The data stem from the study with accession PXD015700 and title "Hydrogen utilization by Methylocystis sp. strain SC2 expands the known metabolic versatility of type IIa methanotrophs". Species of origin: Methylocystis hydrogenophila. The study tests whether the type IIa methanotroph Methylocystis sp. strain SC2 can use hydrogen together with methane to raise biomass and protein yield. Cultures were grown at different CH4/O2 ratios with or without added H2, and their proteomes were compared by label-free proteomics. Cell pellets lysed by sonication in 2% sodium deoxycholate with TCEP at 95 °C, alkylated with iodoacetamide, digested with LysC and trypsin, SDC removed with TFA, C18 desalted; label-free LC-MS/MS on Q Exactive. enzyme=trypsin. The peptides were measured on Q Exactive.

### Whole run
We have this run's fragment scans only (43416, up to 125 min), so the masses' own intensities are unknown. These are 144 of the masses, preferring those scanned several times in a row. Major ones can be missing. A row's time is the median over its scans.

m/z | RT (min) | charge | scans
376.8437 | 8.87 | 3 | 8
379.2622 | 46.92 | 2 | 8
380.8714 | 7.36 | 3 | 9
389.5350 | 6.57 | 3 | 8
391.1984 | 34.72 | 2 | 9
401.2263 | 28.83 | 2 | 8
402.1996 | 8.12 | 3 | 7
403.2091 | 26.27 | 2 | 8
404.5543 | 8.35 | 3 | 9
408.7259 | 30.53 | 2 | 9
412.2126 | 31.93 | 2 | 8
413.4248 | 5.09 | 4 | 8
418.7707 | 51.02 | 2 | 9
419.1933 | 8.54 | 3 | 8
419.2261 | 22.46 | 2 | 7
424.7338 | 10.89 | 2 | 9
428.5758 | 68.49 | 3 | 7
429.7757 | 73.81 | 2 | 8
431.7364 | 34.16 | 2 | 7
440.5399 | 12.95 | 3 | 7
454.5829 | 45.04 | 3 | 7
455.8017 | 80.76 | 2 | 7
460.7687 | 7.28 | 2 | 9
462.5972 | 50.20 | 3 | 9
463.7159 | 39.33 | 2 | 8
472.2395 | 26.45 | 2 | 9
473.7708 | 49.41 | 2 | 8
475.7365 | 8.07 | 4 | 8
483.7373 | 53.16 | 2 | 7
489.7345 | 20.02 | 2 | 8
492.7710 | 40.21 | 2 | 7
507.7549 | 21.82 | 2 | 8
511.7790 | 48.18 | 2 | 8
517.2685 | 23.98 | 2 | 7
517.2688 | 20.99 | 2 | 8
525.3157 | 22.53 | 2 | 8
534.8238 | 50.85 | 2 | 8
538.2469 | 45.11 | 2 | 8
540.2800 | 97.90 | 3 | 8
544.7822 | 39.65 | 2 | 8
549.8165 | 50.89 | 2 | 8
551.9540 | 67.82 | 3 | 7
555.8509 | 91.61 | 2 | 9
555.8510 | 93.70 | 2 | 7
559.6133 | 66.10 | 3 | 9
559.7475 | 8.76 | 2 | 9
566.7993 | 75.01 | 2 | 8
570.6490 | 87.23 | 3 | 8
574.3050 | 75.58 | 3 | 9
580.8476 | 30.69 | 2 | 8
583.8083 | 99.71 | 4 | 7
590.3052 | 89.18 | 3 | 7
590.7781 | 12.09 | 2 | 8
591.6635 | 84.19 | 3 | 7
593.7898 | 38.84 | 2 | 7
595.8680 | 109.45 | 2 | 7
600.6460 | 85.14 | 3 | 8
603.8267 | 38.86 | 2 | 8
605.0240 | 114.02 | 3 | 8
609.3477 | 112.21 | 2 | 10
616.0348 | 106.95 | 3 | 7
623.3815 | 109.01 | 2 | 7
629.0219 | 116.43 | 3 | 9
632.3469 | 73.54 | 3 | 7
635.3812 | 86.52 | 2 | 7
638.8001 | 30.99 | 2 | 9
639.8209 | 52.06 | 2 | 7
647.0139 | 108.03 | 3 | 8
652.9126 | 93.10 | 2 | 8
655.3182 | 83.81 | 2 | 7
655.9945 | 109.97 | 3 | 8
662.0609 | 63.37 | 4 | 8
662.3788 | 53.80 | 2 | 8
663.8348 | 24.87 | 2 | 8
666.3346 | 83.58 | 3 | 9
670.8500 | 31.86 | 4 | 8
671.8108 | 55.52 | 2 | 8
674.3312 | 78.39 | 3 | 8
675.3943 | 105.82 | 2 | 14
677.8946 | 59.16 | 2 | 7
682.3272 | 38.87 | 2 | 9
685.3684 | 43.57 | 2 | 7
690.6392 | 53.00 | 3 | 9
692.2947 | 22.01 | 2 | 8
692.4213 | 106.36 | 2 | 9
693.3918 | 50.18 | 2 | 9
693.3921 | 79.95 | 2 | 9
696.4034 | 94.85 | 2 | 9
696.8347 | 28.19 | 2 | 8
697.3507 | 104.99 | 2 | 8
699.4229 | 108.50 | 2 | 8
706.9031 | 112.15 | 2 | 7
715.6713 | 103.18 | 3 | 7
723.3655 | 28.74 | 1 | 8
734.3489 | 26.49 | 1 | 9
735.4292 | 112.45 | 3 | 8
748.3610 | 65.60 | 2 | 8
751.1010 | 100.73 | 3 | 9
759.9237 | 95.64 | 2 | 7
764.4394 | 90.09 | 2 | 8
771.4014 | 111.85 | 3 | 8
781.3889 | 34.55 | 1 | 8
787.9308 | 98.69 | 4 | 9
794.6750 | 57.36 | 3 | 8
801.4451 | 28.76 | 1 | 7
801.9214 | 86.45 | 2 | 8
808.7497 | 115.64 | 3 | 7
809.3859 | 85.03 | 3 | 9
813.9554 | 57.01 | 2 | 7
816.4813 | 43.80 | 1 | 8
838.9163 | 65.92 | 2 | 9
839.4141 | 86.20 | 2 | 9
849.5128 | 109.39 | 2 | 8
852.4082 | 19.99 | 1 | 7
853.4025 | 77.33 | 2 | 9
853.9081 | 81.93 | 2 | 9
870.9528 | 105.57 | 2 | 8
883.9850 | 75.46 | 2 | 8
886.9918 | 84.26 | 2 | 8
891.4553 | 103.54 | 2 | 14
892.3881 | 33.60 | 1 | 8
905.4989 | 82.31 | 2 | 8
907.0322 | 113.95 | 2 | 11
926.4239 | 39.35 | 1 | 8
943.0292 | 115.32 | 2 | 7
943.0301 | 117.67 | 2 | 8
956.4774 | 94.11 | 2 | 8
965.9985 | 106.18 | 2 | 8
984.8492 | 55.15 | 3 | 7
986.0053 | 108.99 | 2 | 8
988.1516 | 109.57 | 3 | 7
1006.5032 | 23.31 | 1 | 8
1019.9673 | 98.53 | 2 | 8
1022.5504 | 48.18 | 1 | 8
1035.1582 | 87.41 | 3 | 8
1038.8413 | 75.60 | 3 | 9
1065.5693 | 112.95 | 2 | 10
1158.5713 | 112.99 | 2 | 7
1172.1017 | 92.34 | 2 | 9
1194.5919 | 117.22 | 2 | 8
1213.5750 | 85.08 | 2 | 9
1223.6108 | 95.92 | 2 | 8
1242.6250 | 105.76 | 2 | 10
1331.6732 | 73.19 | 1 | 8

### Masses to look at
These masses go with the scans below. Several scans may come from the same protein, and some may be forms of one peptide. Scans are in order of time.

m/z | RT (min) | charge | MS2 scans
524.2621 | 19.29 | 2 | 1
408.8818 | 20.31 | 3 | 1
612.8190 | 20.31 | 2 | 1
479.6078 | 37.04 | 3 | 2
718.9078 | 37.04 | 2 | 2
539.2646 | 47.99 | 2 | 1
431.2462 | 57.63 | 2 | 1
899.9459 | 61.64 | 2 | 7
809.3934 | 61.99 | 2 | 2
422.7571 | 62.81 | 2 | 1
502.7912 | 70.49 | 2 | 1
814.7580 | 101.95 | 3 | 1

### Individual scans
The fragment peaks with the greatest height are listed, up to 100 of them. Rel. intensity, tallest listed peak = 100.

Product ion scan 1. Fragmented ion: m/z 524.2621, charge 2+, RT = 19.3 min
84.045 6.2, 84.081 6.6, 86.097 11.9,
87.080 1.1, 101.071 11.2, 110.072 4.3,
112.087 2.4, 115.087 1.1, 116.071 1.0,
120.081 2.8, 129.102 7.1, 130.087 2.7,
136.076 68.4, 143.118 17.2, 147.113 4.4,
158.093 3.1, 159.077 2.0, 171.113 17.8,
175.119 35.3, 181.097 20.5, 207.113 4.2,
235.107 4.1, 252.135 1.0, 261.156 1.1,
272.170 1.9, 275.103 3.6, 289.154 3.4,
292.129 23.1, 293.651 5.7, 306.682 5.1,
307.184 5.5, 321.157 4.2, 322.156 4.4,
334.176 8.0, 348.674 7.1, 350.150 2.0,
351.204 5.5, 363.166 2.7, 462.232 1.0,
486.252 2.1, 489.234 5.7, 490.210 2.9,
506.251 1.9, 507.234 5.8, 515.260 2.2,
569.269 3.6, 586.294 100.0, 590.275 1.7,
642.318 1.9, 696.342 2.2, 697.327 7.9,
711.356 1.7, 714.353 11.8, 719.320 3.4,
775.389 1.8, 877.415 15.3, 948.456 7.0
Matched peaks: y1+ (175.12); y5+ (586.29); y5++ (293.65); y6+ (714.35); y7+ (877.42); y8+ (948.46); b2+ (171.11); b3+ (334.18); b4+ (462.23); y1-NH3+ (158.09); y5-NH3+ (569.27); y6-H2O+ (696.34); y6-NH3+ (697.33); y6-H2O++ (348.67); a2+ (143.12); prec-H2O++ (515.26); int(AY-CO) (207.11); int(AY) (235.11); int(YQ) (292.13); int(AYQ) (363.17); Imm-Q-NH3 (84.05); Imm-Q (101.07); Imm-R-NH3 (112.09); Imm-Y (136.08)
Best match: VAYQPAQDR
Certainty: confident

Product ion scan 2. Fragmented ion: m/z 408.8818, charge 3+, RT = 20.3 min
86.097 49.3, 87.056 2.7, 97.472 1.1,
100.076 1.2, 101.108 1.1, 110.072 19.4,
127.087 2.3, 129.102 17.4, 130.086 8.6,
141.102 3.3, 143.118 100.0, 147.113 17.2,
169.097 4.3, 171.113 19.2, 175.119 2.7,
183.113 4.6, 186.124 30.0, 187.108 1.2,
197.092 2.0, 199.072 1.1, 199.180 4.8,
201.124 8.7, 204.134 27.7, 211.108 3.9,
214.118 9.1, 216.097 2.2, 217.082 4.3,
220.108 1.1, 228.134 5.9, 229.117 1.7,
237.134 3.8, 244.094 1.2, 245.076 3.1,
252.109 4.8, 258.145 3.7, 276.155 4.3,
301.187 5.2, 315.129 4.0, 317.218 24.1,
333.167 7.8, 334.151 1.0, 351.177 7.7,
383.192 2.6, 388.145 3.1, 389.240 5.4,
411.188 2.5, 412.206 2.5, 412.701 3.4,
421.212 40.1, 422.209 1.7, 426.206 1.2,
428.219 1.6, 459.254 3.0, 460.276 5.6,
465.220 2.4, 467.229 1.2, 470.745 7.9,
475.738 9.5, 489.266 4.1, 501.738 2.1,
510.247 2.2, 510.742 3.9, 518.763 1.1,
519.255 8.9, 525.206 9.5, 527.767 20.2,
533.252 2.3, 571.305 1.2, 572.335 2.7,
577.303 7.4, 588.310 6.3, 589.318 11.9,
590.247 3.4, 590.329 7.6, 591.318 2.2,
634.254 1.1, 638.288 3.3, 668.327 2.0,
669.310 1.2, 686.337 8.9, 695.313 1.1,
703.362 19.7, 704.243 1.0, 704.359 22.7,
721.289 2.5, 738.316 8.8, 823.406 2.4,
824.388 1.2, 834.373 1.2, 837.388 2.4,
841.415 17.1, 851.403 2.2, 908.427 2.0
Matched peaks: y1+ (147.11); y2+ (204.13); y3+ (317.22); y5+ (489.27); y7+ (704.36); y8+ (841.42); y8++ (421.21); y9++ (470.75); y10++ (527.77); y11++ (577.30); b2+ (171.11); b9+ (908.43); y1-H2O+ (129.10); y1-NH3+ (130.09); y2-H2O+ (186.12); y2-NH3+ (187.11); y8-H2O+ (823.41); y8-NH3+ (824.39); y8-H2O++ (412.21); y8-NH3++ (412.70); y10-H2O++ (518.76); y10-NH3++ (519.26); a2+ (143.12); int(DI-CO) (201.12); int(VN) (214.12); int(NT) (216.10); int(DI) (229.12); int(VH) (237.13); int(HN) (252.11); int(NVH) (351.18); int(NTGD) (388.15); int(NVHN) (465.22); Imm-L/I (86.10); Imm-N (87.06); Imm-K (101.11); Imm-H (110.07)
Best match: AVNVHNTGDIGK
Certainty: confident

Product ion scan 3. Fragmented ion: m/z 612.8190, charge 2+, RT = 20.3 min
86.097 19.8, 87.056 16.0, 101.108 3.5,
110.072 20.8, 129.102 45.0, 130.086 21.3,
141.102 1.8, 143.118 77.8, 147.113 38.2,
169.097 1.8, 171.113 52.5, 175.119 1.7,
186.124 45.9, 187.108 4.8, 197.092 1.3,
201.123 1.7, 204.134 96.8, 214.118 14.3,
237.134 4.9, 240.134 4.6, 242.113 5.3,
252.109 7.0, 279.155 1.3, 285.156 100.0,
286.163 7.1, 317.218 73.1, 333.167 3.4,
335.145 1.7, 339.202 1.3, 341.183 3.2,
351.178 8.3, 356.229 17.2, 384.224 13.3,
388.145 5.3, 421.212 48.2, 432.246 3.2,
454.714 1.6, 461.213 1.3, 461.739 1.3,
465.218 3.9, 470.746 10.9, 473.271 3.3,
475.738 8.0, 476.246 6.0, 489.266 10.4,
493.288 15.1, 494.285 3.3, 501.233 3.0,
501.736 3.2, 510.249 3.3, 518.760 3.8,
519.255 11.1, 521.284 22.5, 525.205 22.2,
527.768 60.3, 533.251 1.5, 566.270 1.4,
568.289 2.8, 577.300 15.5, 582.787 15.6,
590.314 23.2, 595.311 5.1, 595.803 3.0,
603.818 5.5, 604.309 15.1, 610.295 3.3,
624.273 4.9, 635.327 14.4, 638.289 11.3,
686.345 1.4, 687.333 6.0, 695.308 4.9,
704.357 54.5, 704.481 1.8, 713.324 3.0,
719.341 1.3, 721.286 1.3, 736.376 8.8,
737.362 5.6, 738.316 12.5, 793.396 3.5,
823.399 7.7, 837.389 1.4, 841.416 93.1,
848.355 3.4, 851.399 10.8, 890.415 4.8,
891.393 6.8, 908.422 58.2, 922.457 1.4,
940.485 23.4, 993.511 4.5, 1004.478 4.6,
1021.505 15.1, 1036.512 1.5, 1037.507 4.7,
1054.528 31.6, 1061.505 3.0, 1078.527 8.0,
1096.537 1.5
The same neutral mass as scan 2, at another charge and at about the same time. Shared peaks include that scan's y3+, y5+, y7+, y8+, y8++, y9++, y10++ and y11++.
Matched peaks: y1+ (147.11); y2+ (204.13); y3+ (317.22); y4+ (432.25); y5+ (489.27); y6+ (590.31); y7+ (704.36); y8+ (841.42); y8++ (421.21); y9+ (940.49); y9++ (470.75); y10+ (1054.53); y10++ (527.77); y11++ (577.30); b2+ (171.11); b3+ (285.16); b4+ (384.22); b5+ (521.28); b6+ (635.33); b7+ (736.38); b8+ (793.40); b9+ (908.42); b9++ (454.71); b10+ (1021.51); b11+ (1078.53); y1-H2O+ (129.10); y1-NH3+ (130.09); y2-H2O+ (186.12); y2-NH3+ (187.11); y7-H2O+ (686.35); y7-NH3+ (687.33); y8-H2O+ (823.40); y9-H2O++ (461.74); y10-H2O+ (1036.51); y10-NH3+ (1037.51); y10-H2O++ (518.76); y10-NH3++ (519.26); b7-NH3+ (719.34); b9-H2O+ (890.42); b9-NH3+ (891.39); b10-NH3+ (1004.48); b11-NH3+ (1061.51); a2+ (143.12); a4+ (356.23); a5+ (493.29); a10+ (993.51); prec-H2O++ (603.82); prec-NH3++ (604.31); int(VN) (214.12); int(VH) (237.13); int(HN) (252.11); int(NVH) (351.18); int(NTGD) (388.15); int(NVHN) (465.22); Imm-L/I (86.10); Imm-N (87.06); Imm-K (101.11); Imm-H (110.07)
Best match: AVNVHNTGDIGK
Certainty: confident

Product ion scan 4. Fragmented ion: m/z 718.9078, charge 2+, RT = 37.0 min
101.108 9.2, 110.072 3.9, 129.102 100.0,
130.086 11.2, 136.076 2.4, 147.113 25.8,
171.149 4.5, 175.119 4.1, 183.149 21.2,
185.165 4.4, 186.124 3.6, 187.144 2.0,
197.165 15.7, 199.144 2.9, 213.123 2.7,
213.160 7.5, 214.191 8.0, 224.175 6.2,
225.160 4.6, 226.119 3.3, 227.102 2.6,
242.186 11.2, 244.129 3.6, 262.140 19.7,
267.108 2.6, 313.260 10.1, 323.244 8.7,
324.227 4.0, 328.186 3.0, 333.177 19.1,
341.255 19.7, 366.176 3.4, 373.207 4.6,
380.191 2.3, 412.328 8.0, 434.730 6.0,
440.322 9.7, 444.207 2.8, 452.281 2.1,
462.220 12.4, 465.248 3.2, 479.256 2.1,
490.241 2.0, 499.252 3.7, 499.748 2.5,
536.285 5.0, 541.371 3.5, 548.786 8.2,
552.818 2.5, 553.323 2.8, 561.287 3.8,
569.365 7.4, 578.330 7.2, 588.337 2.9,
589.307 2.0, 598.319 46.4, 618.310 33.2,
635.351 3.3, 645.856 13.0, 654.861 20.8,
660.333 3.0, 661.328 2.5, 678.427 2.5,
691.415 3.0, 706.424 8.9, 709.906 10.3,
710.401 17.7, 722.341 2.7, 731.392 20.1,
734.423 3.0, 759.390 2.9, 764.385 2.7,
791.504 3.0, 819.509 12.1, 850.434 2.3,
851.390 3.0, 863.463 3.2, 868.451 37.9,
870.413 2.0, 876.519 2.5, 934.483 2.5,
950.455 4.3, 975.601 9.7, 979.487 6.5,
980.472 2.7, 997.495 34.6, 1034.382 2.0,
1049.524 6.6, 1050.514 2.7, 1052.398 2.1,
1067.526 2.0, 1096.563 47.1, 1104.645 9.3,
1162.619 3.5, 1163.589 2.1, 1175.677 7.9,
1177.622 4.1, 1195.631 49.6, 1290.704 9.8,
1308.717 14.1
Matched peaks: y1+ (147.11); y2+ (262.14); y3+ (333.18); y4+ (462.22); y5+ (561.29); y6+ (618.31); y7+ (731.39); y8+ (868.45); y8++ (434.73); y9+ (997.50); y9++ (499.25); y10+ (1096.56); y10++ (548.79); y11+ (1195.63); y11++ (598.32); y12+ (1308.72); y12++ (654.86); b2+ (242.19); b3+ (341.26); b4+ (440.32); b5+ (569.37); b6+ (706.42); b7+ (819.51); b9+ (975.60); b10+ (1104.65); b11+ (1175.68); b11++ (588.34); b12+ (1290.70); b12++ (645.86); y1-H2O+ (129.10); y1-NH3+ (130.09); y2-H2O+ (244.13); y4-H2O+ (444.21); y8-H2O+ (850.43); y9-H2O+ (979.49); y9-NH3+ (980.47); y9-H2O++ (490.24); y11-H2O+ (1177.62); b2-H2O+ (224.18); b2-NH3+ (225.16); b3-H2O+ (323.24); b3-NH3+ (324.23); a1+ (101.11); a2+ (214.19); a3+ (313.26); a4+ (412.33); a5+ (541.37); a6+ (678.43); prec-H2O++ (709.91); prec-NH3++ (710.40); int(VV-CO) (171.15); int(IV-CO) (185.17); int(VV) (199.14); int(IV) (213.16); int(EH) (267.11); int(VVE) (328.19); int(VEH) (366.18); int(EHL) (380.19); int(VVEH) (465.25); Imm-H (110.07)
Best match: KIVVEHLGVEADK
Certainty: confident

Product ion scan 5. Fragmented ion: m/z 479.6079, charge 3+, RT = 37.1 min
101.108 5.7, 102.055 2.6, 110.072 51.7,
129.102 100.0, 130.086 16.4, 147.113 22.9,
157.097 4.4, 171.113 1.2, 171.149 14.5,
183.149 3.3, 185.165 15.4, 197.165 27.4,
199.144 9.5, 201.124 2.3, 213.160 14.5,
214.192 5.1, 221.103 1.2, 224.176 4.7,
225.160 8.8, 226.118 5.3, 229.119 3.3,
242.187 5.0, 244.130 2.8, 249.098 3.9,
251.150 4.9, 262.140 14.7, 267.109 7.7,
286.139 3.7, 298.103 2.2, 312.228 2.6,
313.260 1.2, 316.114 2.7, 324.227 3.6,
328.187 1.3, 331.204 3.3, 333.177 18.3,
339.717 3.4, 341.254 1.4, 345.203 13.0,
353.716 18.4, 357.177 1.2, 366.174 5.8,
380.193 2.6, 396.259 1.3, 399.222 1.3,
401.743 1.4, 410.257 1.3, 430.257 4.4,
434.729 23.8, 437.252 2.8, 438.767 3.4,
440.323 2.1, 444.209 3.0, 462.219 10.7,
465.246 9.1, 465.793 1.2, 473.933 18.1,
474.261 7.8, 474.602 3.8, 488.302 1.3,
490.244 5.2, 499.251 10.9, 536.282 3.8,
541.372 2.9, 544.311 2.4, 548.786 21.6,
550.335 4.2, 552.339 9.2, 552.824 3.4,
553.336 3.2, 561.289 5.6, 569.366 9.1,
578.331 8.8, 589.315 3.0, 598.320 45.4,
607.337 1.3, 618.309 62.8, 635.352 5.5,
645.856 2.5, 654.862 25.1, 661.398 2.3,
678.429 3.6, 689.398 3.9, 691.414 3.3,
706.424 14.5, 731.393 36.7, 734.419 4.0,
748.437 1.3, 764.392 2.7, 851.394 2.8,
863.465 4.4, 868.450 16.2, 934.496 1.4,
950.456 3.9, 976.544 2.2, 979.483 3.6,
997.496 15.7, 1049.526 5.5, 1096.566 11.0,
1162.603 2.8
Same neutral mass as scan 4, at another charge and at about the same time. Shared peaks include that scan's y8+, y8++, y9+, y9++, y10+, y10++, y11++ and y12++.
Matched peaks: y1+ (147.11); y2+ (262.14); y3+ (333.18); y4+ (462.22); y5+ (561.29); y6+ (618.31); y7+ (731.39); y8+ (868.45); y8++ (434.73); y9+ (997.50); y9++ (499.25); y10+ (1096.57); y10++ (548.79); y11++ (598.32); y12++ (654.86); b2+ (242.19); b3+ (341.25); b4+ (440.32); b5+ (569.37); b6+ (706.42); b6++ (353.72); b7++ (410.26); b8++ (438.77); b9++ (488.30); b10++ (552.82); b12++ (645.86); y1-H2O+ (129.10); y1-NH3+ (130.09); y2-H2O+ (244.13); y4-H2O+ (444.21); y9-H2O+ (979.48); y9-H2O++ (490.24); y11-H2O++ (589.32); b2-H2O+ (224.18); b2-NH3+ (225.16); b3-NH3+ (324.23); b5-NH3+ (552.34); b6-NH3+ (689.40); b6-NH3++ (345.20); b7-NH3++ (401.74); b8-NH3++ (430.26); b10-NH3++ (544.31); a1+ (101.11); a2+ (214.19); a3+ (313.26); a5+ (541.37); a6+ (678.43); prec-NH3+++ (473.93); int(GV) (157.10); int(LG) (171.11); int(VV-CO) (171.15); int(IV-CO) (185.17); int(VV) (199.14); int(VE-CO) (201.12); int(IV) (213.16); int(VE) (229.12); int(EH-H2O) (249.10); int(HL) (251.15); int(EH) (267.11); int(GVE) (286.14); int(EAD-H2O) (298.10); int(IVV) (312.23); int(EAD) (316.11); int(VVE) (328.19); int(GVEA) (357.18); int(EHL) (380.19); int(LGVE) (399.22); int(VVEH) (465.25); Imm-E (102.06); Imm-H (110.07)
Best match: KIVVEHLGVEADK
Certainty: confident

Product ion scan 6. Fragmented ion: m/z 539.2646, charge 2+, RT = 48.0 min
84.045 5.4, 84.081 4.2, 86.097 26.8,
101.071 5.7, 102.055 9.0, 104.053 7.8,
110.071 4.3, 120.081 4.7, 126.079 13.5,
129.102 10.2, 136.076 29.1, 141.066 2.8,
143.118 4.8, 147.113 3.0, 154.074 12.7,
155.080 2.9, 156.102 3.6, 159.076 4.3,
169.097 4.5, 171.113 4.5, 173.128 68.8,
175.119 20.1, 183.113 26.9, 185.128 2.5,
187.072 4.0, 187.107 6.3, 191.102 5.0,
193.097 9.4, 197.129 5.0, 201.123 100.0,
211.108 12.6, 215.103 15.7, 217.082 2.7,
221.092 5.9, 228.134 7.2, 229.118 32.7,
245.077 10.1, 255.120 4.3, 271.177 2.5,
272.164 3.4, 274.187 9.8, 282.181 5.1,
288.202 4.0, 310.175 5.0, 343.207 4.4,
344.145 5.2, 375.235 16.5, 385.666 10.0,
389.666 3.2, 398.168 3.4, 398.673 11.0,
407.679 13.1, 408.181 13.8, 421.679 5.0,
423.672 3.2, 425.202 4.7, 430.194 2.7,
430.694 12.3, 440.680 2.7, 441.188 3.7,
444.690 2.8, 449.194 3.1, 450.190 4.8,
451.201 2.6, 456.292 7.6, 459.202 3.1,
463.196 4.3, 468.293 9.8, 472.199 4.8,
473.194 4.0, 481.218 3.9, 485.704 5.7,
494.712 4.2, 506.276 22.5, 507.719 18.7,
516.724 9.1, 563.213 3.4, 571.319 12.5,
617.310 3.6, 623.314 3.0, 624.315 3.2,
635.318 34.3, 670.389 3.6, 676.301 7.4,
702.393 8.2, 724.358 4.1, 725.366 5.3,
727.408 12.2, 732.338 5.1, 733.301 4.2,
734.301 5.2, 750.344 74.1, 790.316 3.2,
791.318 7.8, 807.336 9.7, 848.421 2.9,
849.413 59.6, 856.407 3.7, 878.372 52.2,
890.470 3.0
Matched peaks: none made
Best match: none found

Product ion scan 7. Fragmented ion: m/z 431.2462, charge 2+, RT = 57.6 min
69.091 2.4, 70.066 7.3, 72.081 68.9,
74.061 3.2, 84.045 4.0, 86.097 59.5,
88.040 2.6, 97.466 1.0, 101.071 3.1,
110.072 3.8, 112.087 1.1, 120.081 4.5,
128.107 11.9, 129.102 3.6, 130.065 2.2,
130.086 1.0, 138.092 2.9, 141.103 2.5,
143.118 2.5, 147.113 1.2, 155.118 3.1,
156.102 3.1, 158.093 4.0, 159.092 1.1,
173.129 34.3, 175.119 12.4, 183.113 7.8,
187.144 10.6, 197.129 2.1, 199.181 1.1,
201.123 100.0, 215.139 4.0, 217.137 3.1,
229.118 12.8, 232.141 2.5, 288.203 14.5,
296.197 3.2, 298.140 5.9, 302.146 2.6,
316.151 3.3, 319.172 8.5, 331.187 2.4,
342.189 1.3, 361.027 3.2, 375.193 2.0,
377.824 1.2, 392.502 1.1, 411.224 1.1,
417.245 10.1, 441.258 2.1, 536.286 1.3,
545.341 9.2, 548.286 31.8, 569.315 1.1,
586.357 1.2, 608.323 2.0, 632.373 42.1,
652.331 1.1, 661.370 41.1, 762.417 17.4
Matched peaks: y1+ (175.12); y2+ (288.20); y3+ (417.25); y4+ (548.29); y5+ (661.37); y5++ (331.19); y6+ (762.42); b2+ (201.12); y1-NH3+ (158.09); b2-H2O+ (183.11); b3-H2O+ (296.20); a2+ (173.13); int(TL-CO) (187.14); int(TL-H2O) (197.13); int(TL) (215.14); Imm-V (72.08); Imm-T (74.06); Imm-E-H2O (84.05); Imm-L/I (86.10); Imm-R-NH3 (112.09)
Best match: VTLMELR
Certainty: confident

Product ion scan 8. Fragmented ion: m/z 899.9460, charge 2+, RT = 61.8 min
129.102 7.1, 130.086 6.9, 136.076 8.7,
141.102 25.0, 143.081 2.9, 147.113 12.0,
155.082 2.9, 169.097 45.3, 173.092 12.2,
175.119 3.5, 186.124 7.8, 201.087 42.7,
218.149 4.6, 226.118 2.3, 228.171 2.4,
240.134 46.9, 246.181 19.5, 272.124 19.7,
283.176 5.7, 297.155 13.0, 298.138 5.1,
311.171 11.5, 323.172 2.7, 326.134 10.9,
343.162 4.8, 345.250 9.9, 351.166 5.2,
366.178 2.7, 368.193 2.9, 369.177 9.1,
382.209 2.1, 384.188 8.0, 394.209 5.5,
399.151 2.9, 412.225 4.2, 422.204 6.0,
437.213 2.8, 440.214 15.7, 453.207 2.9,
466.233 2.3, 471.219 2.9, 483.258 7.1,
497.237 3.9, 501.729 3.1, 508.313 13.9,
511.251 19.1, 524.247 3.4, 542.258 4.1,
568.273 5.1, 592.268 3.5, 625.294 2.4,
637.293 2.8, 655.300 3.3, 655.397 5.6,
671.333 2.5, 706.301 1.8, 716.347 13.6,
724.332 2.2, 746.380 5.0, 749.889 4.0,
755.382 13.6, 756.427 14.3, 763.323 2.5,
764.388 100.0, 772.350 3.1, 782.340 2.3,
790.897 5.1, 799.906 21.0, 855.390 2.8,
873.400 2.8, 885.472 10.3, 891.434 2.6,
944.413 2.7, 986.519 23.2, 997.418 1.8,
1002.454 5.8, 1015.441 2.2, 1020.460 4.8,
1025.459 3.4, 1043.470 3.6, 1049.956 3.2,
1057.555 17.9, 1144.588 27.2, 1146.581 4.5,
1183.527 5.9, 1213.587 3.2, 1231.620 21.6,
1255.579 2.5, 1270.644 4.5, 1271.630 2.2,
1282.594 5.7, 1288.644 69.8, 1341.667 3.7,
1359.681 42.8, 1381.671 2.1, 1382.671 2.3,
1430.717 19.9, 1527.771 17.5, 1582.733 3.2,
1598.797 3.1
Matched peaks: none made
Best match: unassigned

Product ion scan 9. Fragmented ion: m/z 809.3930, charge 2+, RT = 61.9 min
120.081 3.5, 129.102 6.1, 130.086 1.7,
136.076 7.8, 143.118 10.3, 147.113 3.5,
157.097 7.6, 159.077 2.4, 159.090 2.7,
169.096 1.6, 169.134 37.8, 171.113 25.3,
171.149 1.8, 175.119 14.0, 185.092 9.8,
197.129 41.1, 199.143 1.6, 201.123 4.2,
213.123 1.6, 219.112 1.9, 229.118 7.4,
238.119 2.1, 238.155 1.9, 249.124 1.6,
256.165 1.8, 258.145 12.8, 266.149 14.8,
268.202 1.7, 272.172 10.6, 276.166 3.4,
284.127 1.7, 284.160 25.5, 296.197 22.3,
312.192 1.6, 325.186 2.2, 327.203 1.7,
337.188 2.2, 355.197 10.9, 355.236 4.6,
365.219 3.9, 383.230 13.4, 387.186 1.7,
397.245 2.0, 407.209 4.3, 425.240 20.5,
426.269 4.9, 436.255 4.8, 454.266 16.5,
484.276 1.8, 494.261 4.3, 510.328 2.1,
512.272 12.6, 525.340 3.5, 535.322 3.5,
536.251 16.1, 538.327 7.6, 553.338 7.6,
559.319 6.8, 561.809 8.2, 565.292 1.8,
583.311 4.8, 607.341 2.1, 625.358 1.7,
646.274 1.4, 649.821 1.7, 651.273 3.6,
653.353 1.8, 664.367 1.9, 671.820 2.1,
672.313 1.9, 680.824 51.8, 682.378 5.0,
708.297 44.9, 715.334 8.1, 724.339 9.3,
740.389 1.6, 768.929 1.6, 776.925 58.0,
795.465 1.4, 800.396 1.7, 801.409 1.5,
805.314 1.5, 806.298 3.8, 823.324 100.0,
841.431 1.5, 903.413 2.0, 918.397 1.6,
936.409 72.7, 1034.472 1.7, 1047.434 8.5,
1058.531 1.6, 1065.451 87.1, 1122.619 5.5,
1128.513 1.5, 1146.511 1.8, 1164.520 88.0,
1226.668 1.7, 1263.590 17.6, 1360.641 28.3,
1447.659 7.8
Matched peaks: none made
Best match: no peptide assigned

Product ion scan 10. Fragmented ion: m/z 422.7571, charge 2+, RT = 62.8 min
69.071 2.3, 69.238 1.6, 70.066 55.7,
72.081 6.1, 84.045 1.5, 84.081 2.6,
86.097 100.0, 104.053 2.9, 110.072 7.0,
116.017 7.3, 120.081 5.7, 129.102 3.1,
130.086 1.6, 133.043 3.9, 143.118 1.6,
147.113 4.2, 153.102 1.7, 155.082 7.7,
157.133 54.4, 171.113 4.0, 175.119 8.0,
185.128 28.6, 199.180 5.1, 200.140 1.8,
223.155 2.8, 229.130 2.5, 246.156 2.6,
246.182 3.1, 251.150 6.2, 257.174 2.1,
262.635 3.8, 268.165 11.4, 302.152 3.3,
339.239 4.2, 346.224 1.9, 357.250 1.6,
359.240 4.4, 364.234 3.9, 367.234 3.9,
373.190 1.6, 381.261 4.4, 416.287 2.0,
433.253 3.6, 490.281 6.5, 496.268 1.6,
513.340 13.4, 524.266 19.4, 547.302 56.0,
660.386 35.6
Matched peaks: y1+ (175.12); y2+ (246.16); y3+ (359.24); y4+ (490.28); y5+ (547.30); y6+ (660.39); b2+ (185.13); y2-NH3+ (229.13); a2+ (157.13); int(IG-CO) (143.12); int(IG) (171.11); int(IGM) (302.15); int(GMIA) (373.19); Imm-L/I (86.10); Imm-M (104.05)
Best match: ALIGMIAR
Certainty: probable

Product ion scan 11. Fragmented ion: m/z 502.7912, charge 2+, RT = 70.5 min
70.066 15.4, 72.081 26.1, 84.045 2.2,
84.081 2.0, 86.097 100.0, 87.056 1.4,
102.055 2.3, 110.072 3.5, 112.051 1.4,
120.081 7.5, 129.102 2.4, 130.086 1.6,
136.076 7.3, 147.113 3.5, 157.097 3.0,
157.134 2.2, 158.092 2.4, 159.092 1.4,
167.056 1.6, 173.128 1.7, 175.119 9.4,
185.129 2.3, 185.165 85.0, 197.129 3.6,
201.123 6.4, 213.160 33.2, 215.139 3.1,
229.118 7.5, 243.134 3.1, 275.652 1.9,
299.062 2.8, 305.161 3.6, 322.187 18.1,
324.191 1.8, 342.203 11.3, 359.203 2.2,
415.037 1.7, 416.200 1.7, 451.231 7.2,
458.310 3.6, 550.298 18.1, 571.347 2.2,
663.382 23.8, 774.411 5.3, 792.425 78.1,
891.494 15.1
Matched peaks: y1+ (175.12); y2+ (322.19); y3+ (451.23); y4+ (550.30); y4++ (275.65); y5+ (663.38); y6+ (792.43); y7+ (891.49); b2+ (213.16); b3+ (342.20); y1-NH3+ (158.09); y2-NH3+ (305.16); y6-H2O+ (774.41); b3-H2O+ (324.19); a2+ (185.17); int(VE-CO) (201.12); int(EI-CO) (215.14); int(VE) (229.12); int(EI) (243.13); Imm-V (72.08); Imm-E-H2O (84.05); Imm-L/I (86.10); Imm-E (102.06); Imm-F (120.08)
Best match: IVEIVEFR
Certainty: possible
Next best: IVELVEFR - possible

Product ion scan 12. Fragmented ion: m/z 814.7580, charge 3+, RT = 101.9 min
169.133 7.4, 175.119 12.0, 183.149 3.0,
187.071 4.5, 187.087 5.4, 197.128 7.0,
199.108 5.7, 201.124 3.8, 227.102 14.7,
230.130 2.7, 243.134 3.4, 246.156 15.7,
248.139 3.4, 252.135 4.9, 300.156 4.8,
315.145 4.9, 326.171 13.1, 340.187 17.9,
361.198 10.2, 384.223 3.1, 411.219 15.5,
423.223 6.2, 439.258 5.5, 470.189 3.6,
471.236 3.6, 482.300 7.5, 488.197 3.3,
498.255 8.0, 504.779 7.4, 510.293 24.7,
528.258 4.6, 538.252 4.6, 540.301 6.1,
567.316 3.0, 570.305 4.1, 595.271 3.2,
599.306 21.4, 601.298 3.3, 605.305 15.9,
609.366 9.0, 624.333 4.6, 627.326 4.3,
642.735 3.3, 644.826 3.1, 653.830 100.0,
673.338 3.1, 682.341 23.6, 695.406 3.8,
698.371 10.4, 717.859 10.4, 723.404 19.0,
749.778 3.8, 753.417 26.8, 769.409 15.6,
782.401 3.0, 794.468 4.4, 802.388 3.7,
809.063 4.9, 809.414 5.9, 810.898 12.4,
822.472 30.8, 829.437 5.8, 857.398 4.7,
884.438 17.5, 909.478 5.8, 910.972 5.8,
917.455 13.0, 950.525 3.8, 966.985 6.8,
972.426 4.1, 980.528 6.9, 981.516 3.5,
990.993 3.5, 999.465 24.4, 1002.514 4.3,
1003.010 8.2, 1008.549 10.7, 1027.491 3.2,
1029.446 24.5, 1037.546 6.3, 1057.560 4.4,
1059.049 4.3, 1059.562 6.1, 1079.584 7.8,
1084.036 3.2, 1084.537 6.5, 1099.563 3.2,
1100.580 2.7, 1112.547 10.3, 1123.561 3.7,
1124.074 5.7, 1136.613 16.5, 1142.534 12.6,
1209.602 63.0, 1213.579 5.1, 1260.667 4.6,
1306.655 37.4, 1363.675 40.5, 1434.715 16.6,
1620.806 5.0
Matched peaks: none made
Best match: none found
Part of the spectrum fits: GEETAIGDFFADAMR (2+), giving y1+ (175.12); b2+ (187.07); b5+ (488.20); y7+ (857.40); y8+ (972.43); y9+ (1029.45); y10+ (1142.53)

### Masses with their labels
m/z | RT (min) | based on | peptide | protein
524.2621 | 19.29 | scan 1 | VAYQPAQDR | GcrA cell cycle regulator (A0A9W6GR21)
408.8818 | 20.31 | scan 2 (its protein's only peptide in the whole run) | AVNVHNTGDIGK | Uncharacterized protein (A0A3G8M2E4) (rests on one peptide)
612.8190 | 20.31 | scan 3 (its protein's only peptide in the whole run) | AVNVHNTGDIGK | Uncharacterized protein (A0A3G8M2E4) (rests on one peptide)
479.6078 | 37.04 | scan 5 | KIVVEHLGVEADK | acpP
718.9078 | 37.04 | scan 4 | KIVVEHLGVEADK | acpP
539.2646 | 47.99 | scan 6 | not assigned | -
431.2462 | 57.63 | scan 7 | VTLMELR | GcrA cell cycle regulator (A0A9W6GR21)
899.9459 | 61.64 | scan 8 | not assigned | -
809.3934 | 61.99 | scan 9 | not assigned | -
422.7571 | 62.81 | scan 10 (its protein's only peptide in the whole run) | ALIGMIAR | opgH (rests on one peptide)
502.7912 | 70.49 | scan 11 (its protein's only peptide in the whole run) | IVEIVEFR (I or L uncertain) | SnoaL-like domain-containing protein (A0A9W6LQI5) (rests on one peptide)
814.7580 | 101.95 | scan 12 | not assigned | -

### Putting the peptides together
- Scans 1 and 7: 2 peptides of GcrA cell cycle regulator (LMG27198_04750, A0A9W6GR21, Methylocystis echinoides). These scans cover residues 126-132 and 169-177 of its 189 residues.